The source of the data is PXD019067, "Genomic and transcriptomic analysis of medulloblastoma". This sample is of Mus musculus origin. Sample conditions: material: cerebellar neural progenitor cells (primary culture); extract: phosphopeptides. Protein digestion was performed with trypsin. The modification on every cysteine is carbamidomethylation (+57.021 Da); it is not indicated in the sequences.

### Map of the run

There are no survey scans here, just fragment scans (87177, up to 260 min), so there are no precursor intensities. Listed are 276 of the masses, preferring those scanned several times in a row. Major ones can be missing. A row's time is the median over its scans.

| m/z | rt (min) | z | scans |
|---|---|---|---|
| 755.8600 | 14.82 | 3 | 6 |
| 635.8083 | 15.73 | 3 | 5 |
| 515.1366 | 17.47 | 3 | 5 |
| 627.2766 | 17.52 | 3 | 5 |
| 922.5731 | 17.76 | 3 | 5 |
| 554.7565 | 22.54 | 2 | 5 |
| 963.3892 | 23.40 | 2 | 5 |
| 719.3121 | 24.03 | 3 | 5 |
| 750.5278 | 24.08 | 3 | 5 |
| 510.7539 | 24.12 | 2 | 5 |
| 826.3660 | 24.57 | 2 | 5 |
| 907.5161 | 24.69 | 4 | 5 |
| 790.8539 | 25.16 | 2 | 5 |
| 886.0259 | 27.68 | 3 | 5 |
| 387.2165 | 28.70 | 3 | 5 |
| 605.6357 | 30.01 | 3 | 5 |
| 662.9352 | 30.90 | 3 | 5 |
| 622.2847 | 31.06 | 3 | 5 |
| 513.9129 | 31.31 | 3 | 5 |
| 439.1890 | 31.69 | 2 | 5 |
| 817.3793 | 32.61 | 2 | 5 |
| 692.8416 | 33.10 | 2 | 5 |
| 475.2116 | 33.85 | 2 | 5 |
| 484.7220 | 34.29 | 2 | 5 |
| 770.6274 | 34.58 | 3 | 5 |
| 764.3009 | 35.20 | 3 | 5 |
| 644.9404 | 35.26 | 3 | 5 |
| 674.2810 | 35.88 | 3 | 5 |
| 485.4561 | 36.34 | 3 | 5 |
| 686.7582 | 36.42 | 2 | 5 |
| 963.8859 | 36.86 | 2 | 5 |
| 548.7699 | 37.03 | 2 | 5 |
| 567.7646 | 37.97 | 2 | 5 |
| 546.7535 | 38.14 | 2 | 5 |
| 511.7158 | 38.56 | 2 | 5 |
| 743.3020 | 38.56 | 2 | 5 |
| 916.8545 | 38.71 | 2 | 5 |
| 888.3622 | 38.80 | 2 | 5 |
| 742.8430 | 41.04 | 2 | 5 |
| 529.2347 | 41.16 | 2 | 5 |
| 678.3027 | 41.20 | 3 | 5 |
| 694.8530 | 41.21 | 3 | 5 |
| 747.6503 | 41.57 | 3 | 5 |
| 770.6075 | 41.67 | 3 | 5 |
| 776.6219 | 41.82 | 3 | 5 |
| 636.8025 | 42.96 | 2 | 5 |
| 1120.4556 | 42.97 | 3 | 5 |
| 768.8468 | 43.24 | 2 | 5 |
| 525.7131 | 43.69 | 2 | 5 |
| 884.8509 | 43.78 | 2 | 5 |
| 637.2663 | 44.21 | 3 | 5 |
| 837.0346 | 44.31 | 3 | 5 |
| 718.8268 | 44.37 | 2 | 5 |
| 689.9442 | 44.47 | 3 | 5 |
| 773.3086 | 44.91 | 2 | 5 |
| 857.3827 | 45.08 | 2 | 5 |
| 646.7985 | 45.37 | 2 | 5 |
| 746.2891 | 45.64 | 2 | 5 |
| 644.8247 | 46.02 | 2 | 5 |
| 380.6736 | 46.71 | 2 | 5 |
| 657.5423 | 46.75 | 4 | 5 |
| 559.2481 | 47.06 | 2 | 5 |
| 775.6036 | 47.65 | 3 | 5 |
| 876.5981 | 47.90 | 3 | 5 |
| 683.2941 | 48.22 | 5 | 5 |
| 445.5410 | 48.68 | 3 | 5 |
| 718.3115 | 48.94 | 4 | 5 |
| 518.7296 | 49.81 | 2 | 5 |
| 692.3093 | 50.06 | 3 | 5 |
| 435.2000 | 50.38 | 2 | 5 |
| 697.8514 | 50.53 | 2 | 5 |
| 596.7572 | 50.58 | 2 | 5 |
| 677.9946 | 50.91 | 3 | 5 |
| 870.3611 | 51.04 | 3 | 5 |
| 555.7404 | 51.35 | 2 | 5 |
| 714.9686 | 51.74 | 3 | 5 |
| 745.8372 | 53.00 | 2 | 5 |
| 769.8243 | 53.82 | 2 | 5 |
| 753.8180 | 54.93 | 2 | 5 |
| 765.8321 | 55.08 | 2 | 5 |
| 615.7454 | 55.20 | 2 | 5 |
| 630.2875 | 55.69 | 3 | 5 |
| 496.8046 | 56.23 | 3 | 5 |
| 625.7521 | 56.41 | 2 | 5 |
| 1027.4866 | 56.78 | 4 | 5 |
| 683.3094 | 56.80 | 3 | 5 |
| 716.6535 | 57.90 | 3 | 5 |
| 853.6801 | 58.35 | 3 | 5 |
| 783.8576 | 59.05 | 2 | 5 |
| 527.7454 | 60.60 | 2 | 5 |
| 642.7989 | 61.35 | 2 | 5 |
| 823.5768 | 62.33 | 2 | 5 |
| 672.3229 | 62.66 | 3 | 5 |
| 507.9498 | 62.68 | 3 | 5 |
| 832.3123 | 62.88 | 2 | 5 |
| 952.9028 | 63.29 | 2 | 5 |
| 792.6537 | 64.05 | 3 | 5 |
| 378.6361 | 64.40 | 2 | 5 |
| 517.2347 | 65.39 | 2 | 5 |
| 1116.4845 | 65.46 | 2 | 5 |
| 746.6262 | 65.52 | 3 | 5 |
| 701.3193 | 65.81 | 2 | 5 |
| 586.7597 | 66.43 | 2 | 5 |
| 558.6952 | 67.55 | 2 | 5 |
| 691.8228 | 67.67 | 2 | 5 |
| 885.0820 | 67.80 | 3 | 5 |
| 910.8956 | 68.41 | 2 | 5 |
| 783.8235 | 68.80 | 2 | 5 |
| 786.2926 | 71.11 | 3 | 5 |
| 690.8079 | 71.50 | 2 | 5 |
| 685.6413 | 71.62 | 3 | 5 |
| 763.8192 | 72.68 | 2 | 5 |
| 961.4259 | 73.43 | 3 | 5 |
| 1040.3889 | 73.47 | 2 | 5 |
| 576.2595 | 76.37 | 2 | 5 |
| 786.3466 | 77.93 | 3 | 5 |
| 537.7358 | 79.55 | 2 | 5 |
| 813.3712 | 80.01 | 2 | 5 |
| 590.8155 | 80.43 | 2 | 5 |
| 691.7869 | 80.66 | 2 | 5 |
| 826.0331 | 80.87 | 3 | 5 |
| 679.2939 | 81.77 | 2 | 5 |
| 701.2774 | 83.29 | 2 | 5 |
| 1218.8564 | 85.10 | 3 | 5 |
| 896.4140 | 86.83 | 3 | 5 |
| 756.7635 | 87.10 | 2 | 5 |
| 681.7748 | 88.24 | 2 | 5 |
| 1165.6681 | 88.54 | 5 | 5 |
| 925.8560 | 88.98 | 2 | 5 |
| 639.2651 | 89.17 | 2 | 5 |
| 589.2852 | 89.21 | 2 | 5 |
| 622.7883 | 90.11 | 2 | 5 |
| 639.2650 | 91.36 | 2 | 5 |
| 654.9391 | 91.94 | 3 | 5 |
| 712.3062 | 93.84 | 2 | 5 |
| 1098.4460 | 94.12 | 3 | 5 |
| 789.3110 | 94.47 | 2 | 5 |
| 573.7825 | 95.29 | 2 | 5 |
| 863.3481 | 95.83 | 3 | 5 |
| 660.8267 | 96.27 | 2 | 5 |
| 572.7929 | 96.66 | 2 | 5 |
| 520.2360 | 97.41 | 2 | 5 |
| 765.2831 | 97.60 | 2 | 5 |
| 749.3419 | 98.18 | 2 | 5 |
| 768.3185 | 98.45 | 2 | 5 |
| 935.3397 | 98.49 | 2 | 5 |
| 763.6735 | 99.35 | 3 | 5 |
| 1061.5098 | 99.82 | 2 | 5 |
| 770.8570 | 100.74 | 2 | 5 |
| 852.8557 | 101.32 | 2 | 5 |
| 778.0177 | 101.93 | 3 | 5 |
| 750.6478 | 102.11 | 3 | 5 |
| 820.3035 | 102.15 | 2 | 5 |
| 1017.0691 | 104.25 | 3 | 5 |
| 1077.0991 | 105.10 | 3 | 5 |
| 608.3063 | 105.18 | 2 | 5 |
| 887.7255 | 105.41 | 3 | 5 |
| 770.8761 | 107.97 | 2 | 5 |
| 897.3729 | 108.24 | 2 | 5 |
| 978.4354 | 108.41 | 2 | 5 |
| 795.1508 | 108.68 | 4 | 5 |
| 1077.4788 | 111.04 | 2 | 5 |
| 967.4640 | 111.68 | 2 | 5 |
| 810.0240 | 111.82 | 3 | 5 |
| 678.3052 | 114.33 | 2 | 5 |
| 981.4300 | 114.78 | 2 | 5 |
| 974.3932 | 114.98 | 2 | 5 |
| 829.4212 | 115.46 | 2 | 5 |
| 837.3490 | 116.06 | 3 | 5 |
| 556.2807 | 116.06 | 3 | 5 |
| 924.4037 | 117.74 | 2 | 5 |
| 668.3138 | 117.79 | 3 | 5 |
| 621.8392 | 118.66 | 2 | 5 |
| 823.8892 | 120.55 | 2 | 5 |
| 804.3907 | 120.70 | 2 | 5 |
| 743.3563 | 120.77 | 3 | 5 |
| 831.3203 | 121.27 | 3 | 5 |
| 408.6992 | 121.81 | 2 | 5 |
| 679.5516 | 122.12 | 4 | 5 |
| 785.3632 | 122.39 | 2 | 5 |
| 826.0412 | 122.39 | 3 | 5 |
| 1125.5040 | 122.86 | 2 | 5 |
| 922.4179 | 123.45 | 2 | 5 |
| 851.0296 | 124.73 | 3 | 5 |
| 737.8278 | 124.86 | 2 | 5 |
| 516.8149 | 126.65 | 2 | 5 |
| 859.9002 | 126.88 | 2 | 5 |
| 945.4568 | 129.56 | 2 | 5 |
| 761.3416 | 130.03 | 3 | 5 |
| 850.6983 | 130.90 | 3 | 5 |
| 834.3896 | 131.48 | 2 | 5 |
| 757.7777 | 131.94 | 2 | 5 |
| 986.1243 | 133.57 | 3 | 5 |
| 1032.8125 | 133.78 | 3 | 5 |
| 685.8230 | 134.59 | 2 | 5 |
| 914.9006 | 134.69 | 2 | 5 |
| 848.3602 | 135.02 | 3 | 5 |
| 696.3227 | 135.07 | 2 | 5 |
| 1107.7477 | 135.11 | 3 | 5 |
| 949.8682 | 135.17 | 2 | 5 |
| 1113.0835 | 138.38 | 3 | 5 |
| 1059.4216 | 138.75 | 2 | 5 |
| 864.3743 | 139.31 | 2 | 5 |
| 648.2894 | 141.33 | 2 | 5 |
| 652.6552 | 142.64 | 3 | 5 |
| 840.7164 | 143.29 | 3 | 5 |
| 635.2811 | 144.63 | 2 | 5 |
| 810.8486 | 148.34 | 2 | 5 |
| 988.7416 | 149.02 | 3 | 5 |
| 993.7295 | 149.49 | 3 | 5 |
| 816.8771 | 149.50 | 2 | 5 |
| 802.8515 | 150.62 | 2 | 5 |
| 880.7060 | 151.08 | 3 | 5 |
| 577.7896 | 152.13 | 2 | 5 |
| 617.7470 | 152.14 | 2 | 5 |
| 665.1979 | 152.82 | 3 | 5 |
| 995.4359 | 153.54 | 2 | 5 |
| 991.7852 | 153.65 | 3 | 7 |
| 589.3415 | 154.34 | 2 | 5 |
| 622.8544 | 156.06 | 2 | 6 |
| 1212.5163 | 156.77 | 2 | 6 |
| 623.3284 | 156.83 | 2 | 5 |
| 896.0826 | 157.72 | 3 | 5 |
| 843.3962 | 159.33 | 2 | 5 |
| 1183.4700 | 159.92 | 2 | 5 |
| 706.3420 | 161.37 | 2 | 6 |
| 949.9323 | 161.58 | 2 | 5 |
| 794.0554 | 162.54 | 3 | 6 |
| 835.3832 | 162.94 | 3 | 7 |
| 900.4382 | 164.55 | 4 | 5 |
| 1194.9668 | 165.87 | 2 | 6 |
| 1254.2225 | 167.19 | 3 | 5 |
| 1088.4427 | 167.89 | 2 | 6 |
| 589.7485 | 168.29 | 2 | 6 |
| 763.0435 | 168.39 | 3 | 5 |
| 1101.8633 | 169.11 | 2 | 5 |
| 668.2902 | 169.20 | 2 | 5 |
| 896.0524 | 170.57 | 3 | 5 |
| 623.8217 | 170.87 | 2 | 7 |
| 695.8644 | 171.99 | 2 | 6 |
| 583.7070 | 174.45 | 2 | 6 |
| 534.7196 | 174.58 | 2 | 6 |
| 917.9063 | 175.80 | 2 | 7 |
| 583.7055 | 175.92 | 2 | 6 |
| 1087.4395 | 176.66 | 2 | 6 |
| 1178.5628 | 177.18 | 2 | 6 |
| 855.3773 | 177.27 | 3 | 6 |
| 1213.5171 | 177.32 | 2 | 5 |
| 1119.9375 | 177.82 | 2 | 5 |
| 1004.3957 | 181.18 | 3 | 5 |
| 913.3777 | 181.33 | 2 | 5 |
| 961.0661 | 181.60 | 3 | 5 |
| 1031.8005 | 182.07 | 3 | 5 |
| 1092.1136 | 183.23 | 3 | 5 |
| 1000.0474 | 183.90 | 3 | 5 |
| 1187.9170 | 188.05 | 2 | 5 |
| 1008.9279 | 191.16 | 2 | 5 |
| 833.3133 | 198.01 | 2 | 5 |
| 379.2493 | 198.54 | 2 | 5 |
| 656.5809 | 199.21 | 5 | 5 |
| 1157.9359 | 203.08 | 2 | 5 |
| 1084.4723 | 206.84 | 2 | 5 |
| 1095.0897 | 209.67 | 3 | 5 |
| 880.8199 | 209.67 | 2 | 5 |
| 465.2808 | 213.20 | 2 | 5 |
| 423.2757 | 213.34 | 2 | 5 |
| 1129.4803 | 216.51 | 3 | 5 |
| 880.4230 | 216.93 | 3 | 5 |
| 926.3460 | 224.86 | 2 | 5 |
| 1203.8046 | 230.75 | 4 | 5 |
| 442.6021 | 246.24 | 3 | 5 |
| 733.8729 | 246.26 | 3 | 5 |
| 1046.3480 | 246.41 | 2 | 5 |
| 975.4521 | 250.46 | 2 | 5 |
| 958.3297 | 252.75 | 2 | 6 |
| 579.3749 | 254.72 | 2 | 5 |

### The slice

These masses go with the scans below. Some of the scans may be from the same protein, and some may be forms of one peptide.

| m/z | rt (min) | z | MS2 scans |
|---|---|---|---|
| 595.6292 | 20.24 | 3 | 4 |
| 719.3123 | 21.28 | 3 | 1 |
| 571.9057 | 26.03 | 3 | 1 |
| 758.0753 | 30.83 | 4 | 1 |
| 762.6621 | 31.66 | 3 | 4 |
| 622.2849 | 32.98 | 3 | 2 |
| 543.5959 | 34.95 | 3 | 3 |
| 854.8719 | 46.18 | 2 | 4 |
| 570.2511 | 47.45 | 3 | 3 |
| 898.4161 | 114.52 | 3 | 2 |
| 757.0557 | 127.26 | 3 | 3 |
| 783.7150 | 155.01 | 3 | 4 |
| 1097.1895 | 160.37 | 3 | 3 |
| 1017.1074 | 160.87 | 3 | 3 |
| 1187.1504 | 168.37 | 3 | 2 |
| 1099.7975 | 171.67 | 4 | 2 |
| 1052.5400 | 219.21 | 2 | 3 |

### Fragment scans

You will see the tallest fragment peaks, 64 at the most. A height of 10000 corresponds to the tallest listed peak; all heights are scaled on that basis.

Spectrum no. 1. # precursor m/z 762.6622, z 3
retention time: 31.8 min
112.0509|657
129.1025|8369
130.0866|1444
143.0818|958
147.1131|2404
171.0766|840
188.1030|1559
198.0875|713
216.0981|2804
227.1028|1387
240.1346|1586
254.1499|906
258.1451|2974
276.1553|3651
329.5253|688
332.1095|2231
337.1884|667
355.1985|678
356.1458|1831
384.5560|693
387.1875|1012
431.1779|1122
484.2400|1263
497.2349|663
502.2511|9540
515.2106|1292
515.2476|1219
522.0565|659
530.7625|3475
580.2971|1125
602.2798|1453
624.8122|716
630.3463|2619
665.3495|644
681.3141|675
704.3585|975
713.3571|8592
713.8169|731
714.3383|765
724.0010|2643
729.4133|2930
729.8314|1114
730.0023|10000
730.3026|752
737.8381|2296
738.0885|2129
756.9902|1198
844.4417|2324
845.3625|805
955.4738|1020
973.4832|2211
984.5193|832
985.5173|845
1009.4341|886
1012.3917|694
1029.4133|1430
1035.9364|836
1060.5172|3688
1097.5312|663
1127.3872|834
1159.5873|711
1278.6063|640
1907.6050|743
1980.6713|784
Call: NTEKEQDS(ph)DVSEDVKPEEK
ID confidence: 0.99
Peak assignments: y1 at 147.1131; y2 at 276.1553; y4 at 502.2511; y5 at 630.3463; y6 at 729.4133; y7 at 844.4417; y8 at 973.4832; y9 at 1060.5172; y9++ at 530.7625; y10 at 1159.5873; y10++ at 580.2971; y17++ at 1035.9364; b2 at 216.0981; b5 at 602.2798; b7 at 845.3625; b9 at 1127.3872; y1-H2O at 129.1025; y1-NH3 at 130.0866; y2-H2O at 258.1451; y3-H2O at 387.1875; y4-H2O at 484.2400; y8-H2O at 955.4738; y13-H3PO4++ at 729.8314; b2-H2O at 198.0875; b9-H3PO4 at 1029.4133; b9-H3PO4++ at 515.2106; a2 at 188.1030; p-H3PO4+++ at 730.0023; p-NH3+++ at 756.9902; PE internal at 227.1028; SED internal at 332.1095; KPE-H2O internal at 337.1884; KPE internal at 355.1985; PEE internal at 356.1458; DVSE internal at 431.1779; EKEQ internal at 515.2476

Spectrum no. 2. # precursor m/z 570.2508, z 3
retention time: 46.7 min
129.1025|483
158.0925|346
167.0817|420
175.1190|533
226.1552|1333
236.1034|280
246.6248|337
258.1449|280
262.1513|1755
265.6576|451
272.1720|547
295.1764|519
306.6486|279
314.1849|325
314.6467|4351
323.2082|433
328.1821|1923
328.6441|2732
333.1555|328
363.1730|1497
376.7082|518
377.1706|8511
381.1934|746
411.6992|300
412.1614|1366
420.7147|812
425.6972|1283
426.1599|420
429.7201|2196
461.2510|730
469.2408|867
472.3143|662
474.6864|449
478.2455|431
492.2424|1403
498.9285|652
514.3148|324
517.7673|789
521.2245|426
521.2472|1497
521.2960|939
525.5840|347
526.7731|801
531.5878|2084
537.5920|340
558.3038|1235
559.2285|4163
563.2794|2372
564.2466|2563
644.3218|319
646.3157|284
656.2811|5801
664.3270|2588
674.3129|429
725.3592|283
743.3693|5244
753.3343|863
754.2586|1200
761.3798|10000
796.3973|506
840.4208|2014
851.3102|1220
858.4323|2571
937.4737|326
Call: KPS(ph)PS(ph)PPPPTATESR
ID confidence: 0.99
Peak assignments: y1 at 175.1190; y2 at 262.1513; y4 at 492.2424; y4++ at 246.6248; y5 at 563.2794; y6 at 664.3270; y7 at 761.3798; y7++ at 381.1934; y8 at 858.4323; y8++ at 429.7201; y9++ at 478.2455; y10++ at 526.7731; b2 at 226.1552; b6 at 754.2586; b7 at 851.3102; b7++ at 426.1599; b8++ at 474.6864; y1-NH3 at 158.0925; y6-H2O at 646.3157; y7-H2O at 743.3693; y8-H2O at 840.4208; y8-H2O++ at 420.7147; y9-H2O at 937.4737; y9-H2O++ at 469.2408; y10-H2O++ at 517.7673; b3-H3PO4 at 295.1764; b5-H3PO4 at 559.2285; b6-H3PO4 at 656.2811; b6-H3PO4++ at 328.6441; b7-H3PO4 at 753.3343; b7-H3PO4++ at 377.1706; b8-H3PO4++ at 425.6972; p-H3PO4+++ at 537.5920; p-H2O+++ at 564.2466

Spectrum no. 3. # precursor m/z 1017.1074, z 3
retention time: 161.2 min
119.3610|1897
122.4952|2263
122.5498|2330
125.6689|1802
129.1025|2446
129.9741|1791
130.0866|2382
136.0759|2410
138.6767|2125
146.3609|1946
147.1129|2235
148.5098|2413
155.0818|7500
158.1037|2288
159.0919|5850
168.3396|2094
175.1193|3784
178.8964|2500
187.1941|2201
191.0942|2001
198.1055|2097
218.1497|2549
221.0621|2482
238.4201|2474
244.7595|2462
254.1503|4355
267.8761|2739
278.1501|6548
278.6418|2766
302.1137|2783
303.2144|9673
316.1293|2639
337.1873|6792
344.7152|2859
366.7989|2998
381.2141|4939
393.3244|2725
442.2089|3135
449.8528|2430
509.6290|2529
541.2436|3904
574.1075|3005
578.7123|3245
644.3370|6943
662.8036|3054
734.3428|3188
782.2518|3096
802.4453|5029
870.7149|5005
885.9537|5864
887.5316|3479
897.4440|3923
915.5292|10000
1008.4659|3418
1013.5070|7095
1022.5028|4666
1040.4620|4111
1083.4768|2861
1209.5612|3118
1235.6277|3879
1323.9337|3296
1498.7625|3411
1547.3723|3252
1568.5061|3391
Call: WDSY(ph)ENMSADGEVLHTQGPVDGSLYAK
ID confidence: 0.70
Other contenders: WDS(ph)YENMSADGEVLHTQGPVDGSLYAK, probability 0.20
Peak assignments, assuming the first: y1 at 147.1129; y2 at 218.1497; y3 at 381.2141; y12 at 1235.6277; y17++ at 885.9537; y20++ at 1022.5028; y23++ at 1209.5612; b2 at 302.1137; y1-H2O at 129.1025; y1-NH3 at 130.0866; y20-H2O++ at 1013.5070; GPV internal at 254.1503; imm Y at 136.0759; imm W at 159.0919

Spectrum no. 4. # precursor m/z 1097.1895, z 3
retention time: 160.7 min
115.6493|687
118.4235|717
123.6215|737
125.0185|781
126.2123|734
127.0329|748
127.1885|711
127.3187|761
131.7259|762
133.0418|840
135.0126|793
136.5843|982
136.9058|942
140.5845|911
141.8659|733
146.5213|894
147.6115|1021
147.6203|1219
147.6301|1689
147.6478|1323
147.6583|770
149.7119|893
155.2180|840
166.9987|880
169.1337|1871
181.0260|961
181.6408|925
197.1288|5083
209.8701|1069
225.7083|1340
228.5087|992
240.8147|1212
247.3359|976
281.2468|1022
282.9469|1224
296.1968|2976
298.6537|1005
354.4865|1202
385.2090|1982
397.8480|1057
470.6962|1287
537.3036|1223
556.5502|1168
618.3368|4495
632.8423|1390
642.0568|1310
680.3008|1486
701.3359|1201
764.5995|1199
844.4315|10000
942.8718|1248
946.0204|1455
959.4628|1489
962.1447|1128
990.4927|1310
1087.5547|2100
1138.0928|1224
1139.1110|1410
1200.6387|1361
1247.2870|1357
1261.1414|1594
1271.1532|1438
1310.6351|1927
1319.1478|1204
Call: TSPVVAPTSEPS(ph)S(ph)PLHTQLLKDPEPAFQR
ID confidence: 0.30
Other contenders: TSPVVAPTS(ph)EPSS(ph)PLHTQLLKDPEPAFQR, probability 0.15; TSPVVAPTSEPSS(ph)PLHT(ph)QLLKDPEPAFQR, probability 0.10; TSPVVAPTS(ph)EPS(ph)SPLHTQLLKDPEPAFQR, probability 0.05
Peak assignments, assuming the first: y5 at 618.3368; y7 at 844.4315; y8 at 959.4628; y9 at 1087.5547; y10 at 1200.6387; b4 at 385.2090; y23-H3PO4++ at 1319.1478; b6-H2O at 537.3036; PVV internal at 296.1968

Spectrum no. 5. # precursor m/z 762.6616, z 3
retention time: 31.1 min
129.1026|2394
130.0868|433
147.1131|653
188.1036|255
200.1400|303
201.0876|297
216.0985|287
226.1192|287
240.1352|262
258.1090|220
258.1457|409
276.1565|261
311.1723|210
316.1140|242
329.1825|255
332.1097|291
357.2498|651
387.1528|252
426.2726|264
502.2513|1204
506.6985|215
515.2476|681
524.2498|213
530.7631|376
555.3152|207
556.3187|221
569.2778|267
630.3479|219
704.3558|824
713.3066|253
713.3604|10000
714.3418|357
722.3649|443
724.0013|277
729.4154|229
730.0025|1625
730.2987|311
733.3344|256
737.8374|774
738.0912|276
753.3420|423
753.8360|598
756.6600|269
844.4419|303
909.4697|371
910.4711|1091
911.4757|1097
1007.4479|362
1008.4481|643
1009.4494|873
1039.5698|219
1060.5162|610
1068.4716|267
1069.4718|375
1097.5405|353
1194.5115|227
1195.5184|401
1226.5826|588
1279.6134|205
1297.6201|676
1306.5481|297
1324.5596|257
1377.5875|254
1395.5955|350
Same precursor as scan 1. Recurring here: scan 1's y1, y2, y4, y5, y6, y7, y9 and y9++.
Call: NTEKEQDS(ph)DVSEDVKPEEK
ID confidence: 0.90
Peak assignments: y1 at 147.1131; y2 at 276.1565; y4 at 502.2513; y5 at 630.3479; y6 at 729.4154; y7 at 844.4419; y9 at 1060.5162; y9++ at 530.7631; b2 at 216.0985; y1-H2O at 129.1026; y1-NH3 at 130.0868; y2-H2O at 258.1457; b6-NH3 at 713.3066; b13-H3PO4++ at 730.2987; a2 at 188.1036; p-H3PO4+++ at 730.0025; p-H2O+++ at 756.6600

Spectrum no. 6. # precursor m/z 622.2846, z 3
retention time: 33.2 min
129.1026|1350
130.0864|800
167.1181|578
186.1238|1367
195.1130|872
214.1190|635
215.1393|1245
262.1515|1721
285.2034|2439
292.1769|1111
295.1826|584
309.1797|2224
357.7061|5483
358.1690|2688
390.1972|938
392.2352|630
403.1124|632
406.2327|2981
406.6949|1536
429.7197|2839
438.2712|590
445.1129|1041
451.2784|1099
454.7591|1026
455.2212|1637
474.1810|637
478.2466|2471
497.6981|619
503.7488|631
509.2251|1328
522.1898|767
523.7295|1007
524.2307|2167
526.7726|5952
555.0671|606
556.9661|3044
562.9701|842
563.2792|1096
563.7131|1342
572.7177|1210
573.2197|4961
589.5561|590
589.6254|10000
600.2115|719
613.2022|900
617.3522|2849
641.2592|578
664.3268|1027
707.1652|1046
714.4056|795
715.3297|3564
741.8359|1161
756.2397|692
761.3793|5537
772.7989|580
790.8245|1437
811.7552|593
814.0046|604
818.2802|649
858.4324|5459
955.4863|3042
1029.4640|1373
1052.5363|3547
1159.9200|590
Relative to scan 2, the neutral mass is about 156.10 Da heavier. Shared peaks include that scan's y2, y5, y6, y7, y8, y8++, y9++ and y10++.
Call: RKPS(ph)PS(ph)PPPPTATESR
ID confidence: 0.99
Peak assignments: y2 at 262.1515; y5 at 563.2792; y6 at 664.3268; y7 at 761.3793; y8 at 858.4324; y8++ at 429.7197; y9 at 955.4863; y9++ at 478.2466; y10 at 1052.5363; y10++ at 526.7726; y14++ at 790.8245; b2 at 285.2034; y14-H3PO4++ at 741.8359; b4-H3PO4 at 451.2784; b6-H3PO4 at 715.3297; b6-H3PO4++ at 358.1690; b7-H3PO4++ at 406.6949; b8-H3PO4++ at 455.2212; b9-H3PO4++ at 503.7488; p-H3PO4+++ at 589.6254; PP-CO internal at 167.1181; PP internal at 195.1130

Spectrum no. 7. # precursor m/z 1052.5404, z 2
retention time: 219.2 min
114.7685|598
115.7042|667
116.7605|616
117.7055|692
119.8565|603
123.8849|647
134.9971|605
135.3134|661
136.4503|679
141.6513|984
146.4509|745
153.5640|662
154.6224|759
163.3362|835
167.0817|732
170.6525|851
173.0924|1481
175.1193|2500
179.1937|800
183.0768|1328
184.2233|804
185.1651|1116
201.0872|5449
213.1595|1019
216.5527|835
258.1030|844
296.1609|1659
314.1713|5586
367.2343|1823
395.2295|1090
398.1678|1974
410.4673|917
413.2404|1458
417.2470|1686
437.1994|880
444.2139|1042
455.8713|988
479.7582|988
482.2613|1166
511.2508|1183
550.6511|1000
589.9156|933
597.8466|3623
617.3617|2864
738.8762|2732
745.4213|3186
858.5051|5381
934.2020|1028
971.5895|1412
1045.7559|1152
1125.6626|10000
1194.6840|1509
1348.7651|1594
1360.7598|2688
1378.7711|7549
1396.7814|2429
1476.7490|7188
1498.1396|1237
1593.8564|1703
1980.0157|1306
Call: EALVSQPSS(ph)PGLLQSLLER
ID confidence: 0.98
Peak assignments: y1 at 175.1193; y3 at 417.2470; y5 at 617.3617; y6 at 745.4213; y7 at 858.5051; y8 at 971.5895; y10 at 1125.6626; y13 at 1476.7490; y13++ at 738.8762; b2 at 201.0872; b3 at 314.1713; b4 at 413.2404; y11-H3PO4 at 1194.6840; y11-H3PO4++ at 597.8466; y13-H3PO4 at 1378.7711; y15-H3PO4 at 1593.8564; b2-H2O at 183.0768; b3-H2O at 296.1609; b4-H2O at 395.2295; b5-H2O at 482.2613; a2 at 173.0924; LV-CO internal at 185.1651; LV internal at 213.1595

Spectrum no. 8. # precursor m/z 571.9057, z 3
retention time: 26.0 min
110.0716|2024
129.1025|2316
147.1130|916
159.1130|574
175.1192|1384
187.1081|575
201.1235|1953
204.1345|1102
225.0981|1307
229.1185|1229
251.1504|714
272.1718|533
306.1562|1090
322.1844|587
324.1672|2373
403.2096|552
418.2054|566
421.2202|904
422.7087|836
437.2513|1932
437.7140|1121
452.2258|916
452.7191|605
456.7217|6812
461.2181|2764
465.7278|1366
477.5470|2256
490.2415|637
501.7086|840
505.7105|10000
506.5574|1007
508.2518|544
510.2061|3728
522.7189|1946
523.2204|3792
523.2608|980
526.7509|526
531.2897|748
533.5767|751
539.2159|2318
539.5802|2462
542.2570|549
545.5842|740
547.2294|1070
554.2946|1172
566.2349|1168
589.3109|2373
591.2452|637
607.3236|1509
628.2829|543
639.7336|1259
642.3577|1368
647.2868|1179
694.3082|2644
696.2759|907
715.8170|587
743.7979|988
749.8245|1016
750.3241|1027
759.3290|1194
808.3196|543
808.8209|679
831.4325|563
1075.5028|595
Call: VENES(ph)DEGDKIQDR
ID confidence: 0.90
Peak assignments: y1 at 175.1192; y3 at 418.2054; y4 at 531.2897; y7 at 831.4325; y9 at 1075.5028; b2 at 229.1185; y5-NH3 at 642.3577; y12-H3PO4++ at 694.3082; a2 at 201.1235; p-NH3+++ at 566.2349

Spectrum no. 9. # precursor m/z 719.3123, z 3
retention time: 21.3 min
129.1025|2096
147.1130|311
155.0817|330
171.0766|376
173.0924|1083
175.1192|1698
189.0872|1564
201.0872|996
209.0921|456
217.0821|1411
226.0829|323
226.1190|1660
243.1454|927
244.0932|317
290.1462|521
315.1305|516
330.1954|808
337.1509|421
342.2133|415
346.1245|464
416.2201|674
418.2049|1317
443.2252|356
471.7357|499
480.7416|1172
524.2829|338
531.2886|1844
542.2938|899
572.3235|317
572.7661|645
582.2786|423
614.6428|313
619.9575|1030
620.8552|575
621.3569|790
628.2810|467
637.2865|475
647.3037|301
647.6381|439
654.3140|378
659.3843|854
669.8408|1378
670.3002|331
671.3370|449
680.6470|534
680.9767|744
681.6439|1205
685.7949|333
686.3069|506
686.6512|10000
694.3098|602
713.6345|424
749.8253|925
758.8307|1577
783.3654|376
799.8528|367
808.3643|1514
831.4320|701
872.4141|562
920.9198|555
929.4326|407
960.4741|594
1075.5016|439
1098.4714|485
Relative to scan 8, the neutral mass is about 442.22 Da heavier. Recurring here: scan 8's y1, y3, y4, y7 and y9. Shifted by that mass: that scan's b2 to 671.3370 (b6 here).
Call: AENKVENES(ph)DEGDKIQDR
ID confidence: 0.99
Peak assignments: y1 at 175.1192; y2 at 290.1462; y3 at 418.2049; y4 at 531.2886; y5 at 659.3843; y5++ at 330.1954; y7 at 831.4320; y7++ at 416.2201; y8 at 960.4741; y8++ at 480.7416; y9 at 1075.5016; b2 at 201.0872; b3 at 315.1305; b4 at 443.2252; b5 at 542.2938; b6 at 671.3370; y8-H2O++ at 471.7357; y10-H3PO4++ at 572.7661; y11-H3PO4++ at 637.2865; y12-H3PO4++ at 694.3098; y13-H3PO4++ at 758.8307; y14-H3PO4++ at 808.3643; y15-H3PO4++ at 872.4141; y16-H3PO4++ at 929.4326; b5-H2O at 524.2829; b6-NH3 at 654.3140; b10-H3PO4 at 1098.4714; a2 at 173.0924; p-H3PO4+++ at 686.6512; p-NH3+++ at 713.6345; EN-H2O internal at 226.0829; NK internal at 243.1454; EN internal at 244.0932; NKV internal at 342.2133

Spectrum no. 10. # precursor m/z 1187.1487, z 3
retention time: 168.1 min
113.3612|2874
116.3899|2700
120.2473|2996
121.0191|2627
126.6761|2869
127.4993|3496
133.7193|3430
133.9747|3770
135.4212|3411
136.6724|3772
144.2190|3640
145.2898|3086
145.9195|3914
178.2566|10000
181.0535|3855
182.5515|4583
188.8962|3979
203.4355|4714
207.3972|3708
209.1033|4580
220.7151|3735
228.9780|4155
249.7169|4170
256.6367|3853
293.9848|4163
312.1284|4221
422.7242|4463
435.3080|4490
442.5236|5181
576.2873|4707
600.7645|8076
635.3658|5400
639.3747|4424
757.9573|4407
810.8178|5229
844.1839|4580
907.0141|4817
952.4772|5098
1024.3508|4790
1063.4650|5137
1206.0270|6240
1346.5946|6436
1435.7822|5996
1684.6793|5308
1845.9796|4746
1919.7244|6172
Call: unassigned

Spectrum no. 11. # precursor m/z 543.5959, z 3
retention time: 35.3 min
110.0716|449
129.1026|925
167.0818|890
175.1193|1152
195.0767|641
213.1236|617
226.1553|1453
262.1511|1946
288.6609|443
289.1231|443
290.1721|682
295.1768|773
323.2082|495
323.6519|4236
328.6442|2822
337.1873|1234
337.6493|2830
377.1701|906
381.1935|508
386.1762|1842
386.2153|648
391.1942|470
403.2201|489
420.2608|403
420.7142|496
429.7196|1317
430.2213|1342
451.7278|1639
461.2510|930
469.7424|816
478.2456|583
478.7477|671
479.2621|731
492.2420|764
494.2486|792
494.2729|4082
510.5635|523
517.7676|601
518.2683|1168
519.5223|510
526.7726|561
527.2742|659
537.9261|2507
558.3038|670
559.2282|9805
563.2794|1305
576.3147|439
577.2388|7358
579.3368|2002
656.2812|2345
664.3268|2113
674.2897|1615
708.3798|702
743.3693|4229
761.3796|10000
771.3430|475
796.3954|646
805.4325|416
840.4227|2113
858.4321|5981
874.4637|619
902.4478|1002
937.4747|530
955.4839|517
Compared with scan 2, this peptide measures about 79.96 Da lighter. Recurring here: scan 2's y5, y6, y7, y7++, y8, y8++, y9++ and y10++. Shifted by that mass, divided by the ion's charge: scan 2's b6 to 674.2897, b7 to 771.3430, b7++ to 386.1762.
Call: KPS(ph)PSPPPPTATESR
ID confidence: 0.98
Peak assignments: y1 at 175.1193; y2 at 262.1511; y3 at 391.1942; y4 at 492.2420; y5 at 563.2794; y6 at 664.3268; y7 at 761.3796; y7++ at 381.1935; y8 at 858.4321; y8++ at 429.7196; y9 at 955.4839; y9++ at 478.2456; y10++ at 526.7726; b2 at 226.1553; b5 at 577.2388; b5++ at 289.1231; b6 at 674.2897; b6++ at 337.6493; b7 at 771.3430; b7++ at 386.1762; y7-H2O at 743.3693; y8-H2O at 840.4227; y8-H2O++ at 420.7142; y9-H2O at 937.4747; y10-H2O++ at 517.7676; b3-H3PO4 at 295.1768; b5-H3PO4 at 479.2621; b5-H2O at 559.2282; b6-H3PO4 at 576.3147; b6-H2O at 656.2812; b6-H3PO4++ at 288.6609; b6-H2O++ at 328.6442; b7-H3PO4++ at 337.1873; b7-H2O++ at 377.1701; y8++ isotope at 430.2213; y9++ isotope at 478.7477; y10++ isotope at 527.2742

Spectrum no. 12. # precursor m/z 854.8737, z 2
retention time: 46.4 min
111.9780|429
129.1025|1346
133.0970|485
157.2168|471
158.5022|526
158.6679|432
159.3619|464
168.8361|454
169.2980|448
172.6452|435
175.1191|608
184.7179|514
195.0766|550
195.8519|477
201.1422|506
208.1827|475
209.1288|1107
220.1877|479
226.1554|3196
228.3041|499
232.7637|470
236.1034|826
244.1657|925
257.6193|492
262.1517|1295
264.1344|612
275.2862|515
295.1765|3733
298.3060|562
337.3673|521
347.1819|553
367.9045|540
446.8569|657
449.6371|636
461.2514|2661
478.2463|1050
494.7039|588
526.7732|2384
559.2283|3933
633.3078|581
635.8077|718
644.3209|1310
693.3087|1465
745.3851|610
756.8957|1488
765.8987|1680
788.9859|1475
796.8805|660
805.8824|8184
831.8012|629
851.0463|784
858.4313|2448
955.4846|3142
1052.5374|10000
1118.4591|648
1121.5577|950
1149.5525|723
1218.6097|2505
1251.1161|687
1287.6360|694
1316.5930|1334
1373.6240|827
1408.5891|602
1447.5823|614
Same neutral mass as scan 2, in a different charge state and at about the same time. The peaks in common include scan 2's b2, y1, y2, y8, y9++ and y10++.
Call: KPS(ph)PS(ph)PPPPTATESR
ID confidence: 0.99
Peak assignments: y1 at 175.1191; y2 at 262.1517; y8 at 858.4313; y9 at 955.4846; y9++ at 478.2463; y10 at 1052.5374; y10++ at 526.7732; y12 at 1316.5930; b2 at 226.1554; b13 at 1447.5823; y11-H3PO4 at 1121.5577; y12-H3PO4 at 1218.6097; y13-H3PO4++ at 693.3087; b2-NH3 at 209.1288; b3-H3PO4 at 295.1765; b5-H3PO4 at 559.2283; p-H3PO4++ at 805.8824

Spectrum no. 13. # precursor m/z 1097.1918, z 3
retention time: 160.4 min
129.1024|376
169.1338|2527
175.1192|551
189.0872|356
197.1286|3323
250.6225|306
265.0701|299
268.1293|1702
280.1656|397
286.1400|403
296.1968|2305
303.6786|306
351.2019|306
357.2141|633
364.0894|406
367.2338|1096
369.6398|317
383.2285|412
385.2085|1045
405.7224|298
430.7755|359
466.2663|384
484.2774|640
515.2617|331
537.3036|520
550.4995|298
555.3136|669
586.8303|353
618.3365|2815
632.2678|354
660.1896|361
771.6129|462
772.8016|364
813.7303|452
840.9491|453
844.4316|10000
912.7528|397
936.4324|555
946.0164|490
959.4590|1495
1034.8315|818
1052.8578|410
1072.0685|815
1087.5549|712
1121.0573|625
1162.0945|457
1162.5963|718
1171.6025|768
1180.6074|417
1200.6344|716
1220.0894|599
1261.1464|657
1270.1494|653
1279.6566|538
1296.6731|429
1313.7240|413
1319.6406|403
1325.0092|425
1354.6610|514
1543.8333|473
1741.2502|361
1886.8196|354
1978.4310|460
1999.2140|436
Call: TSPVVAPTS(ph)EPSS(ph)PLHTQLLKDPEPAFQR
ID confidence: 0.60
Other contenders: TSPVVAPTS(ph)EPS(ph)SPLHTQLLKDPEPAFQR, probability 0.20; TSPVVAPTS(ph)EPSSPLHT(ph)QLLKDPEPAFQR, probability 0.15
Peak assignments, assuming the first: y1 at 175.1192; y5 at 618.3365; y7 at 844.4316; y8 at 959.4590; y9 at 1087.5549; y10 at 1200.6344; y11 at 1313.7240; y19++ at 1121.0573; b2 at 189.0872; b3 at 286.1400; b4 at 385.2085; b5 at 484.2774; b6 at 555.3136; y19-H3PO4++ at 1072.0685; y21-H3PO4++ at 1220.0894; y24-H3PO4++ at 1354.6610; b3-H2O at 268.1293; b5-H2O at 466.2663; b6-H2O at 537.3036; a4 at 357.2141; PV-CO internal at 169.1338; PV internal at 197.1286; PVV internal at 296.1968; PVVA internal at 367.2338; SPVV internal at 383.2285

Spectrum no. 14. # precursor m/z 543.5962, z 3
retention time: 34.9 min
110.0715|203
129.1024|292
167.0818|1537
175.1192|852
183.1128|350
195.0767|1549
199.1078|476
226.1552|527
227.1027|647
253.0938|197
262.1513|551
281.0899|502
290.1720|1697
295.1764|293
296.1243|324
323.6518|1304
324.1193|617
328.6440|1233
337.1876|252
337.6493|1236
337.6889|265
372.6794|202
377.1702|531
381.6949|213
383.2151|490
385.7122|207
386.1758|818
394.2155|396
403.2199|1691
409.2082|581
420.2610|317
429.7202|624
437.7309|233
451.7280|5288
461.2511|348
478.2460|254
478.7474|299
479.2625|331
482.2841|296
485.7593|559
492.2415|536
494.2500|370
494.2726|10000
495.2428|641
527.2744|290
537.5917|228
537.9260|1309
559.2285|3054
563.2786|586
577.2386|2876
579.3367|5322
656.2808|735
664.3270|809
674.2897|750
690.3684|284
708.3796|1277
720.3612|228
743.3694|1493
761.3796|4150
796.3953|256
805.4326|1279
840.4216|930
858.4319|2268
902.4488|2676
Same precursor as scan 11 and at about the same time. Recurring here: that scan's y2, y4, y5, y6, y7, y8, y8++ and y9++.
Call: KPS(ph)PSPPPPTATESR
ID confidence: 0.95
Peak assignments: y1 at 175.1192; y2 at 262.1513; y4 at 492.2415; y5 at 563.2786; y6 at 664.3270; y7 at 761.3796; y8 at 858.4319; y8++ at 429.7202; y9++ at 478.2460; b2 at 226.1552; b5 at 577.2386; b6 at 674.2897; b6++ at 337.6493; b7++ at 386.1758; y7-H2O at 743.3694; y7-NH3++ at 372.6794; y8-H2O at 840.4216; b3-H3PO4 at 295.1764; b5-H3PO4 at 479.2625; b5-H2O at 559.2285; b6-H2O at 656.2808; b6-H2O++ at 328.6440; b7-H3PO4++ at 337.1876; b7-H2O++ at 377.1702; b8-H3PO4++ at 385.7122; p-H2O+++ at 537.5917; y9++ isotope at 478.7474

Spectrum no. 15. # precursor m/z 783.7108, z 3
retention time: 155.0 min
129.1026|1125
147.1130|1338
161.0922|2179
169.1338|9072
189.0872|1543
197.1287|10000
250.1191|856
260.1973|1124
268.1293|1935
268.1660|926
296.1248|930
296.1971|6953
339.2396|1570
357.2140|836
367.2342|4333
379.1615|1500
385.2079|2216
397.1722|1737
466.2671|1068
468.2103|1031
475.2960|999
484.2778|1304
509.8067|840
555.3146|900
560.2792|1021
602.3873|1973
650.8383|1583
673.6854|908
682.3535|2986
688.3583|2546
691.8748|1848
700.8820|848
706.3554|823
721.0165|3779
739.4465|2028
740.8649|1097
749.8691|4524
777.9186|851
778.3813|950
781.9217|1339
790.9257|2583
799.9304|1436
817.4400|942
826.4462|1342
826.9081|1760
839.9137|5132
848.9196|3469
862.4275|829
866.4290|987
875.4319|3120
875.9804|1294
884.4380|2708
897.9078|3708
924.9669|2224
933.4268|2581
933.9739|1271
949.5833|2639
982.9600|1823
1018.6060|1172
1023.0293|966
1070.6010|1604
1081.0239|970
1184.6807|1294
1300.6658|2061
Call: TSPVVAPTS(ph)EPSS(ph)PLHTQLLK
ID confidence: 0.90
Peak assignments: y1 at 147.1130; y2 at 260.1973; y5 at 602.3873; y6 at 739.4465; y8 at 949.5833; y8++ at 475.2960; y11 at 1300.6658; y11++ at 650.8383; y15++ at 897.9078; y16++ at 933.4268; y17++ at 982.9600; y19++ at 1081.0239; y19+++ at 721.0165; b2 at 189.0872; b4 at 385.2079; b5 at 484.2778; b6 at 555.3146; y1-H2O at 129.1026; y9-H3PO4 at 1018.6060; y9-H3PO4++ at 509.8067; y12-H2O++ at 706.3554; y13-H3PO4++ at 749.8691; y15-H3PO4++ at 848.9196; y16-H3PO4++ at 884.4380; y17-H3PO4++ at 933.9739; b3-H2O at 268.1293; b5-H2O at 466.2671; a2 at 161.0922; a4 at 357.2140; VAP internal at 268.1660; PVV internal at 296.1971; PVVA internal at 367.2342

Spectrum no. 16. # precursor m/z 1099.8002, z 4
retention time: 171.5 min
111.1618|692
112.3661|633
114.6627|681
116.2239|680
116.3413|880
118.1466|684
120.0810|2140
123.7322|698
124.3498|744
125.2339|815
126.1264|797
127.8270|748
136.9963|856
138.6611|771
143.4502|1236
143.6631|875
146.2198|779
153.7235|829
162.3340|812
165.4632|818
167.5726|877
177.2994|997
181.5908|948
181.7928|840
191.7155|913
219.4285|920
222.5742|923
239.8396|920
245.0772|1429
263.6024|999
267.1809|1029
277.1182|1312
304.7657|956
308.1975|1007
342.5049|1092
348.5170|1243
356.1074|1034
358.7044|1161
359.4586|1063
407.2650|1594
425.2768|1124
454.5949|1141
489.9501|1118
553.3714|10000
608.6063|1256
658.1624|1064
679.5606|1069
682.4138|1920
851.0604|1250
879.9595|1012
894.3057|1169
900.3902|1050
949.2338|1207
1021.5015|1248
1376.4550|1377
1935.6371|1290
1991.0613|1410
Call: not identified

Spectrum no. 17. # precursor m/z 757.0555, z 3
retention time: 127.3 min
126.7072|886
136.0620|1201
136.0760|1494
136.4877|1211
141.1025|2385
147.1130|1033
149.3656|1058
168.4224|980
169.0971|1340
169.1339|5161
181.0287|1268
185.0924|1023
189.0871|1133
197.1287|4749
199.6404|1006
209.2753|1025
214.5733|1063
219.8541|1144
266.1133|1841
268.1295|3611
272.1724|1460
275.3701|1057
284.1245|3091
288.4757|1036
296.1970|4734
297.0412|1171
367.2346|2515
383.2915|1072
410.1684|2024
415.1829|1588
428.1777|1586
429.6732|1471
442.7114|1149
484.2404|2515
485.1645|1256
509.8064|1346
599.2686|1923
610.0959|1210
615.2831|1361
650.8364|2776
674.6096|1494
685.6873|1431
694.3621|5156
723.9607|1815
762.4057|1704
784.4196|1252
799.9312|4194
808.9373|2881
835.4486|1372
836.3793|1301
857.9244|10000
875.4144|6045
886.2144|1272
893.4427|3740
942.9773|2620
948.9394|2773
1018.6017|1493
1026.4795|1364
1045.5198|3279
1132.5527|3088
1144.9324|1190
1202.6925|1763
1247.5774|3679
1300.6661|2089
Compared with scan 15, the neutral mass is about 79.97 Da lighter. The peaks in common include scan 15's b2, y1, y11 and y11++. Shifted by that mass, divided by the ion's charge: scan 15's y15++ to 857.9244, y16++ to 893.4427, y17++ to 942.9773, y19+++ to 694.3621.
Call: TSPVVAPTSEPSS(ph)PLHTQLLK
ID confidence: 0.65
Other contenders: TSPVVAPTSEPSSPLHT(ph)QLLK, probability 0.25
Peak assignments, assuming the first: y1 at 147.1130; y11 at 1300.6661; y11++ at 650.8364; y15++ at 857.9244; y16++ at 893.4427; y17++ at 942.9773; y19+++ at 694.3621; b2 at 189.0871; b18++ at 948.9394; y9-H3PO4 at 1018.6017; y9-H3PO4++ at 509.8064; y11-H3PO4 at 1202.6925; y15-H3PO4++ at 808.9373; b3-H2O at 268.1295; PVV internal at 296.1970; PVVA internal at 367.2346; PTSE internal at 415.1829; PTSEPS internal at 599.2686

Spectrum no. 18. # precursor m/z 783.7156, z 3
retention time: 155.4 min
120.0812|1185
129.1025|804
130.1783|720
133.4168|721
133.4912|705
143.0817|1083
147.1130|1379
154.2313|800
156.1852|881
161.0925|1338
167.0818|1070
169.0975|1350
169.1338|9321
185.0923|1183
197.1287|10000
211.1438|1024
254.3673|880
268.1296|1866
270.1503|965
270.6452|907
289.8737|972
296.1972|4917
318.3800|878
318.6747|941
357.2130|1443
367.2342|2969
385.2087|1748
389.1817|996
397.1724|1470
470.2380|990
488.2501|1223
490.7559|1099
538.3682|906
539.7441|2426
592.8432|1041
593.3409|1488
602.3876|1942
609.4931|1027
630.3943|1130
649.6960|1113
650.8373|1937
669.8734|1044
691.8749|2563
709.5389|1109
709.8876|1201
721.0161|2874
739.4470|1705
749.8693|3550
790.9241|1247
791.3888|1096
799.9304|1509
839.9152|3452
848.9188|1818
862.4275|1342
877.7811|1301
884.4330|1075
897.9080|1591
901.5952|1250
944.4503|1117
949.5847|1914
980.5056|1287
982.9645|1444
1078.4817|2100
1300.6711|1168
Same precursor as scan 15 and at about the same time. Shared peaks include that scan's y5, y6, y8, y11, y11++, y15++, y17++ and y19+++.
Call: TSPVVAPTS(ph)EPSS(ph)PLHTQLLK
ID confidence: 0.55
Other contenders: TSPVVAPT(ph)SEPSS(ph)PLHTQLLK, probability 0.20; TSPVVAPTS(ph)EPS(ph)SPLHTQLLK, probability 0.10
Peak assignments, assuming the first: y1 at 147.1130; y5 at 602.3876; y6 at 739.4470; y8 at 949.5847; y11 at 1300.6711; y11++ at 650.8373; y15++ at 897.9080; y17++ at 982.9645; y19+++ at 721.0161; b4 at 385.2087; y1-H2O at 129.1025; y13-H3PO4++ at 749.8693; y15-H3PO4++ at 848.9188; y16-H3PO4++ at 884.4330; b3-H2O at 268.1296; a2 at 161.0925; a4 at 357.2130; PVV internal at 296.1972; PVVA internal at 367.2342

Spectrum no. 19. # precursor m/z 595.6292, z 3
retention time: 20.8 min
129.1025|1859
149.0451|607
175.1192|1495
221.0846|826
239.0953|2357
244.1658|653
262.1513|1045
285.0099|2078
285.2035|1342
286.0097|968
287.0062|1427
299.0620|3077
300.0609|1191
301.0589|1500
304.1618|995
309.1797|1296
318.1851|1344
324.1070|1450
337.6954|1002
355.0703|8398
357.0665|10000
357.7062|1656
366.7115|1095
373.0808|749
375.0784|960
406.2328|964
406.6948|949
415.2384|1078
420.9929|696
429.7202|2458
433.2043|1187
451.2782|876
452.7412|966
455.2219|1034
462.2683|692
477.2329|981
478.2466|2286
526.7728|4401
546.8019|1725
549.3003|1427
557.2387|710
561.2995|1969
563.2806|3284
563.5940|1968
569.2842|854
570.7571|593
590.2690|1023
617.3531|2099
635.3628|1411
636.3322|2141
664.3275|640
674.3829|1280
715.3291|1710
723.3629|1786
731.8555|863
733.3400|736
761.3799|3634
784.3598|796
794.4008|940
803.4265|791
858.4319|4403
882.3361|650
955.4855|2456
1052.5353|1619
Relative to scan 6, this peptide measures about 79.97 Da lighter. Recurring here: that scan's y6, y7, y8, y8++, y9, y9++, y10 and y10++.
Call: RKPS(ph)PSPPPPTATESR
ID confidence: 0.95
Peak assignments: y1 at 175.1192; y2 at 262.1513; y5 at 563.2806; y6 at 664.3275; y7 at 761.3799; y8 at 858.4319; y8++ at 429.7202; y9 at 955.4855; y9++ at 478.2466; y10 at 1052.5353; y10++ at 526.7728; b2 at 285.2035; b6 at 733.3400; b4-H3PO4 at 451.2782; b6-H3PO4 at 635.3628; b6-H2O at 715.3291; b6-H3PO4++ at 318.1851; b7-H3PO4++ at 366.7115; b7-H2O++ at 406.6948; b8-H3PO4++ at 415.2384; b8-H2O++ at 455.2219; PPPPTA internal at 561.2995

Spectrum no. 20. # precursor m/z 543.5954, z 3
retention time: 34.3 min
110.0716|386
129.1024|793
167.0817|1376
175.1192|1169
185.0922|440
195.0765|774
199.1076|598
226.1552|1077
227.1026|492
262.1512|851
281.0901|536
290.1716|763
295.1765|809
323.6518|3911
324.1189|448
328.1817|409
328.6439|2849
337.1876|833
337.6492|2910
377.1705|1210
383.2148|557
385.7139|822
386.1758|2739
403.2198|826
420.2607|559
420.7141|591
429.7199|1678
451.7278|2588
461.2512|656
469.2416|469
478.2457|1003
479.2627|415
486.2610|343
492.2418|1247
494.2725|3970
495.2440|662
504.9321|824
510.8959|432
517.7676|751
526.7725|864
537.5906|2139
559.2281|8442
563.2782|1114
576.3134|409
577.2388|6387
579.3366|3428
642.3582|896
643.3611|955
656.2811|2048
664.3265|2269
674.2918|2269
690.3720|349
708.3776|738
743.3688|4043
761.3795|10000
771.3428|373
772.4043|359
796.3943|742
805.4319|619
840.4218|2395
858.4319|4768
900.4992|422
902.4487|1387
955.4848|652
Same precursor as scan 11. Recurring here: that scan's y5, y6, y7, y8, y8++, y9, y9++ and y10++.
Call: KPS(ph)PSPPPPTATESR
ID confidence: 0.98
Peak assignments: y1 at 175.1192; y2 at 262.1512; y4 at 492.2418; y5 at 563.2782; y6 at 664.3265; y7 at 761.3795; y8 at 858.4319; y8++ at 429.7199; y9 at 955.4848; y9++ at 478.2457; y10++ at 526.7725; b2 at 226.1552; b5 at 577.2388; b6 at 674.2918; b6++ at 337.6492; b7 at 771.3428; b7++ at 386.1758; y7-H2O at 743.3688; y8-H2O at 840.4218; y8-H2O++ at 420.7141; y9-H2O++ at 469.2416; y10-H2O++ at 517.7676; b3-H3PO4 at 295.1765; b5-H3PO4 at 479.2627; b5-H2O at 559.2281; b6-H3PO4 at 576.3134; b6-H2O at 656.2811; b6-H2O++ at 328.6439; b7-H3PO4++ at 337.1876; b7-H2O++ at 377.1705; b8-H3PO4++ at 385.7139; p-H2O+++ at 537.5906; PS-H2O internal at 167.0817; PS internal at 185.0922; PT internal at 199.1076

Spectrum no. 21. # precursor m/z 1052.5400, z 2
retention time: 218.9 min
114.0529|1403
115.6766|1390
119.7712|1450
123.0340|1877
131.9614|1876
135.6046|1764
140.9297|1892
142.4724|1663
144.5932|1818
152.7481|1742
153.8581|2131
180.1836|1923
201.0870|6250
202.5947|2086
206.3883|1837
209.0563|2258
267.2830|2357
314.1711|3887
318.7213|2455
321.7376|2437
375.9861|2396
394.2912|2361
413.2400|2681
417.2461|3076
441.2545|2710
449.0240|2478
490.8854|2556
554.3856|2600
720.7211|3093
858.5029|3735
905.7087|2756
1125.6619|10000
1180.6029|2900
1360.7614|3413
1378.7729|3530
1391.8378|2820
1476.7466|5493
The same precursor as scan 7 and at about the same time. Shared peaks include that scan's b2, b3, b4, y3, y7, y10 and y13.
Call: EALVSQPSS(ph)PGLLQSLLER
ID confidence: 0.80
Other contenders: EALVSQPS(ph)SPGLLQSLLER, probability 0.10
Peak assignments, assuming the first: y3 at 417.2461; y7 at 858.5029; y10 at 1125.6619; y13 at 1476.7466; b2 at 201.0870; b3 at 314.1711; b4 at 413.2400; y13-H3PO4 at 1378.7729

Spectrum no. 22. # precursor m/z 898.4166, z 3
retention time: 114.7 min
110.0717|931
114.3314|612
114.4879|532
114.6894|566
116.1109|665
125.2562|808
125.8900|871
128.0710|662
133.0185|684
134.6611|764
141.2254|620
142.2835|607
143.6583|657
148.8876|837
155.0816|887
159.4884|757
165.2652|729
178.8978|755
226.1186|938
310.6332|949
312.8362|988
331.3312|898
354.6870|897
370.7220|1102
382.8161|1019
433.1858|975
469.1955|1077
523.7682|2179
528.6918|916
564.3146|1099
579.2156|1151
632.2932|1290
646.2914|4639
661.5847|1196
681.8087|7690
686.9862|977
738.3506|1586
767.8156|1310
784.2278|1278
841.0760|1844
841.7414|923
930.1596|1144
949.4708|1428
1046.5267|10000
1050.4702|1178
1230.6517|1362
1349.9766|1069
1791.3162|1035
Call: no reliable match

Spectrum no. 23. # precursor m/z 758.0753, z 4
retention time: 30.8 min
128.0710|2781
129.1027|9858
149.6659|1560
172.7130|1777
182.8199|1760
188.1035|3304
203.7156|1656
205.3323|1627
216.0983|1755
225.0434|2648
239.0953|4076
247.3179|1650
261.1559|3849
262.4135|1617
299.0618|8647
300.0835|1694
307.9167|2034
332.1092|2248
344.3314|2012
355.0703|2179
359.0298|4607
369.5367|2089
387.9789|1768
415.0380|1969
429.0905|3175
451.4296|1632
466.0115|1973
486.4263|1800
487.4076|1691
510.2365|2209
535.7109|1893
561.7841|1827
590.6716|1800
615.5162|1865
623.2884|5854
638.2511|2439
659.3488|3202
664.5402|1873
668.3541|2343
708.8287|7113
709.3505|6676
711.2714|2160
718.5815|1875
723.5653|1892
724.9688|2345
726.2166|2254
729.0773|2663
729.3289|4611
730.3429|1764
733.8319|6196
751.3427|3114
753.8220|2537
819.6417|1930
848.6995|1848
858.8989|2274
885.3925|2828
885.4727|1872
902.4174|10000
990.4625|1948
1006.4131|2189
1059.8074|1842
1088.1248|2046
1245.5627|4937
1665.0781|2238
Compared with scan 1, the neutral mass is about 743.31 Da heavier. The peaks in common include scan 1's b2. Shifted by that mass, divided by the ion's charge: scan 1's y4 to 1245.5627 (y10 here), y9++ to 902.4174 (y15++ here).
Call: NTEKEQDS(ph)DVSEDVKPEEKENEENK
ID confidence: 0.90
Peak assignments: y2 at 261.1559; y8++ at 510.2365; y10 at 1245.5627; y10++ at 623.2884; y14++ at 858.8989; y15++ at 902.4174; b2 at 216.0983; b6 at 730.3429; y1-H2O at 129.1027; a2 at 188.1035; p-NH3++++ at 753.8220; SED internal at 332.1092

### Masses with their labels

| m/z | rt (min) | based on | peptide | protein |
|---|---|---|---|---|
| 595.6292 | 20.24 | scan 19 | RKPS(ph)PSPPPPTATESR | Smarcc1 |
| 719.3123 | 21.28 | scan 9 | AENKVENES(ph)DEGDKIQDR | Smarcc1 |
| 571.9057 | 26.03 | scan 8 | VENES(ph)DEGDKIQDR | Smarcc1 |
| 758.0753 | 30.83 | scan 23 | NTEKEQDS(ph)DVSEDVKPEEKENEENK | Smarcc1 |
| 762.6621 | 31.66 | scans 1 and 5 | NTEKEQDS(ph)DVSEDVKPEEK | Smarcc1 |
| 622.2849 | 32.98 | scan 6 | RKPS(ph)PS(ph)PPPPTATESR | Smarcc1 |
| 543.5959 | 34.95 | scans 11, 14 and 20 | KPS(ph)PSPPPPTATESR | Smarcc1 |
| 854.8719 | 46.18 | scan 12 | KPS(ph)PS(ph)PPPPTATESR | Smarcc1 |
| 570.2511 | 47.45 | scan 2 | KPS(ph)PS(ph)PPPPTATESR | Smarcc1 |
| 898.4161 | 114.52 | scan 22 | unassigned | - |
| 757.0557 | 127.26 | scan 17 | TSPVVAPTSEPSS(ph)PLHTQLLK (site uncertain) | Srgap2 |
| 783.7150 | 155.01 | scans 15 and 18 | TSPVVAPTS(ph)EPSS(ph)PLHTQLLK | Srgap2 |
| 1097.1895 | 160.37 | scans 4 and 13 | TSPVVAPTS(ph)EPSS(ph)PLHTQLLKDPEPAFQR (site uncertain) | Srgap2 |
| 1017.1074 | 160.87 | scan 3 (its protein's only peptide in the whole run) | WDSY(ph)ENMSADGEVLHTQGPVDGSLYAK (site uncertain) | Tns3 (rests on one peptide) |
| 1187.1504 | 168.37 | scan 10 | unassigned | - |
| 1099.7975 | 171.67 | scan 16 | unassigned | - |
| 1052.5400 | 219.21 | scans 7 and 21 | EALVSQPSS(ph)PGLLQSLLER | Kdm5c |

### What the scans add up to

- Scans 1, 2, 5, 6, 8, 9, 11, 12, 14, 19, 20 and 23: 6 peptides of SWI/SNF complex subunit SMARCC1 (Smarcc1, P97496). These scans cover residues 324-339, 792-809 and 814-838 of its 1104 residues.
- Scans 13, 15, 17 and 18: 2 peptides of SLIT-ROBO Rho GTPase-activating protein 2 (Srgap2, Q91Z67). These scans cover residues 982-1010 of its 1071 residues. Scan 4 may belong here too.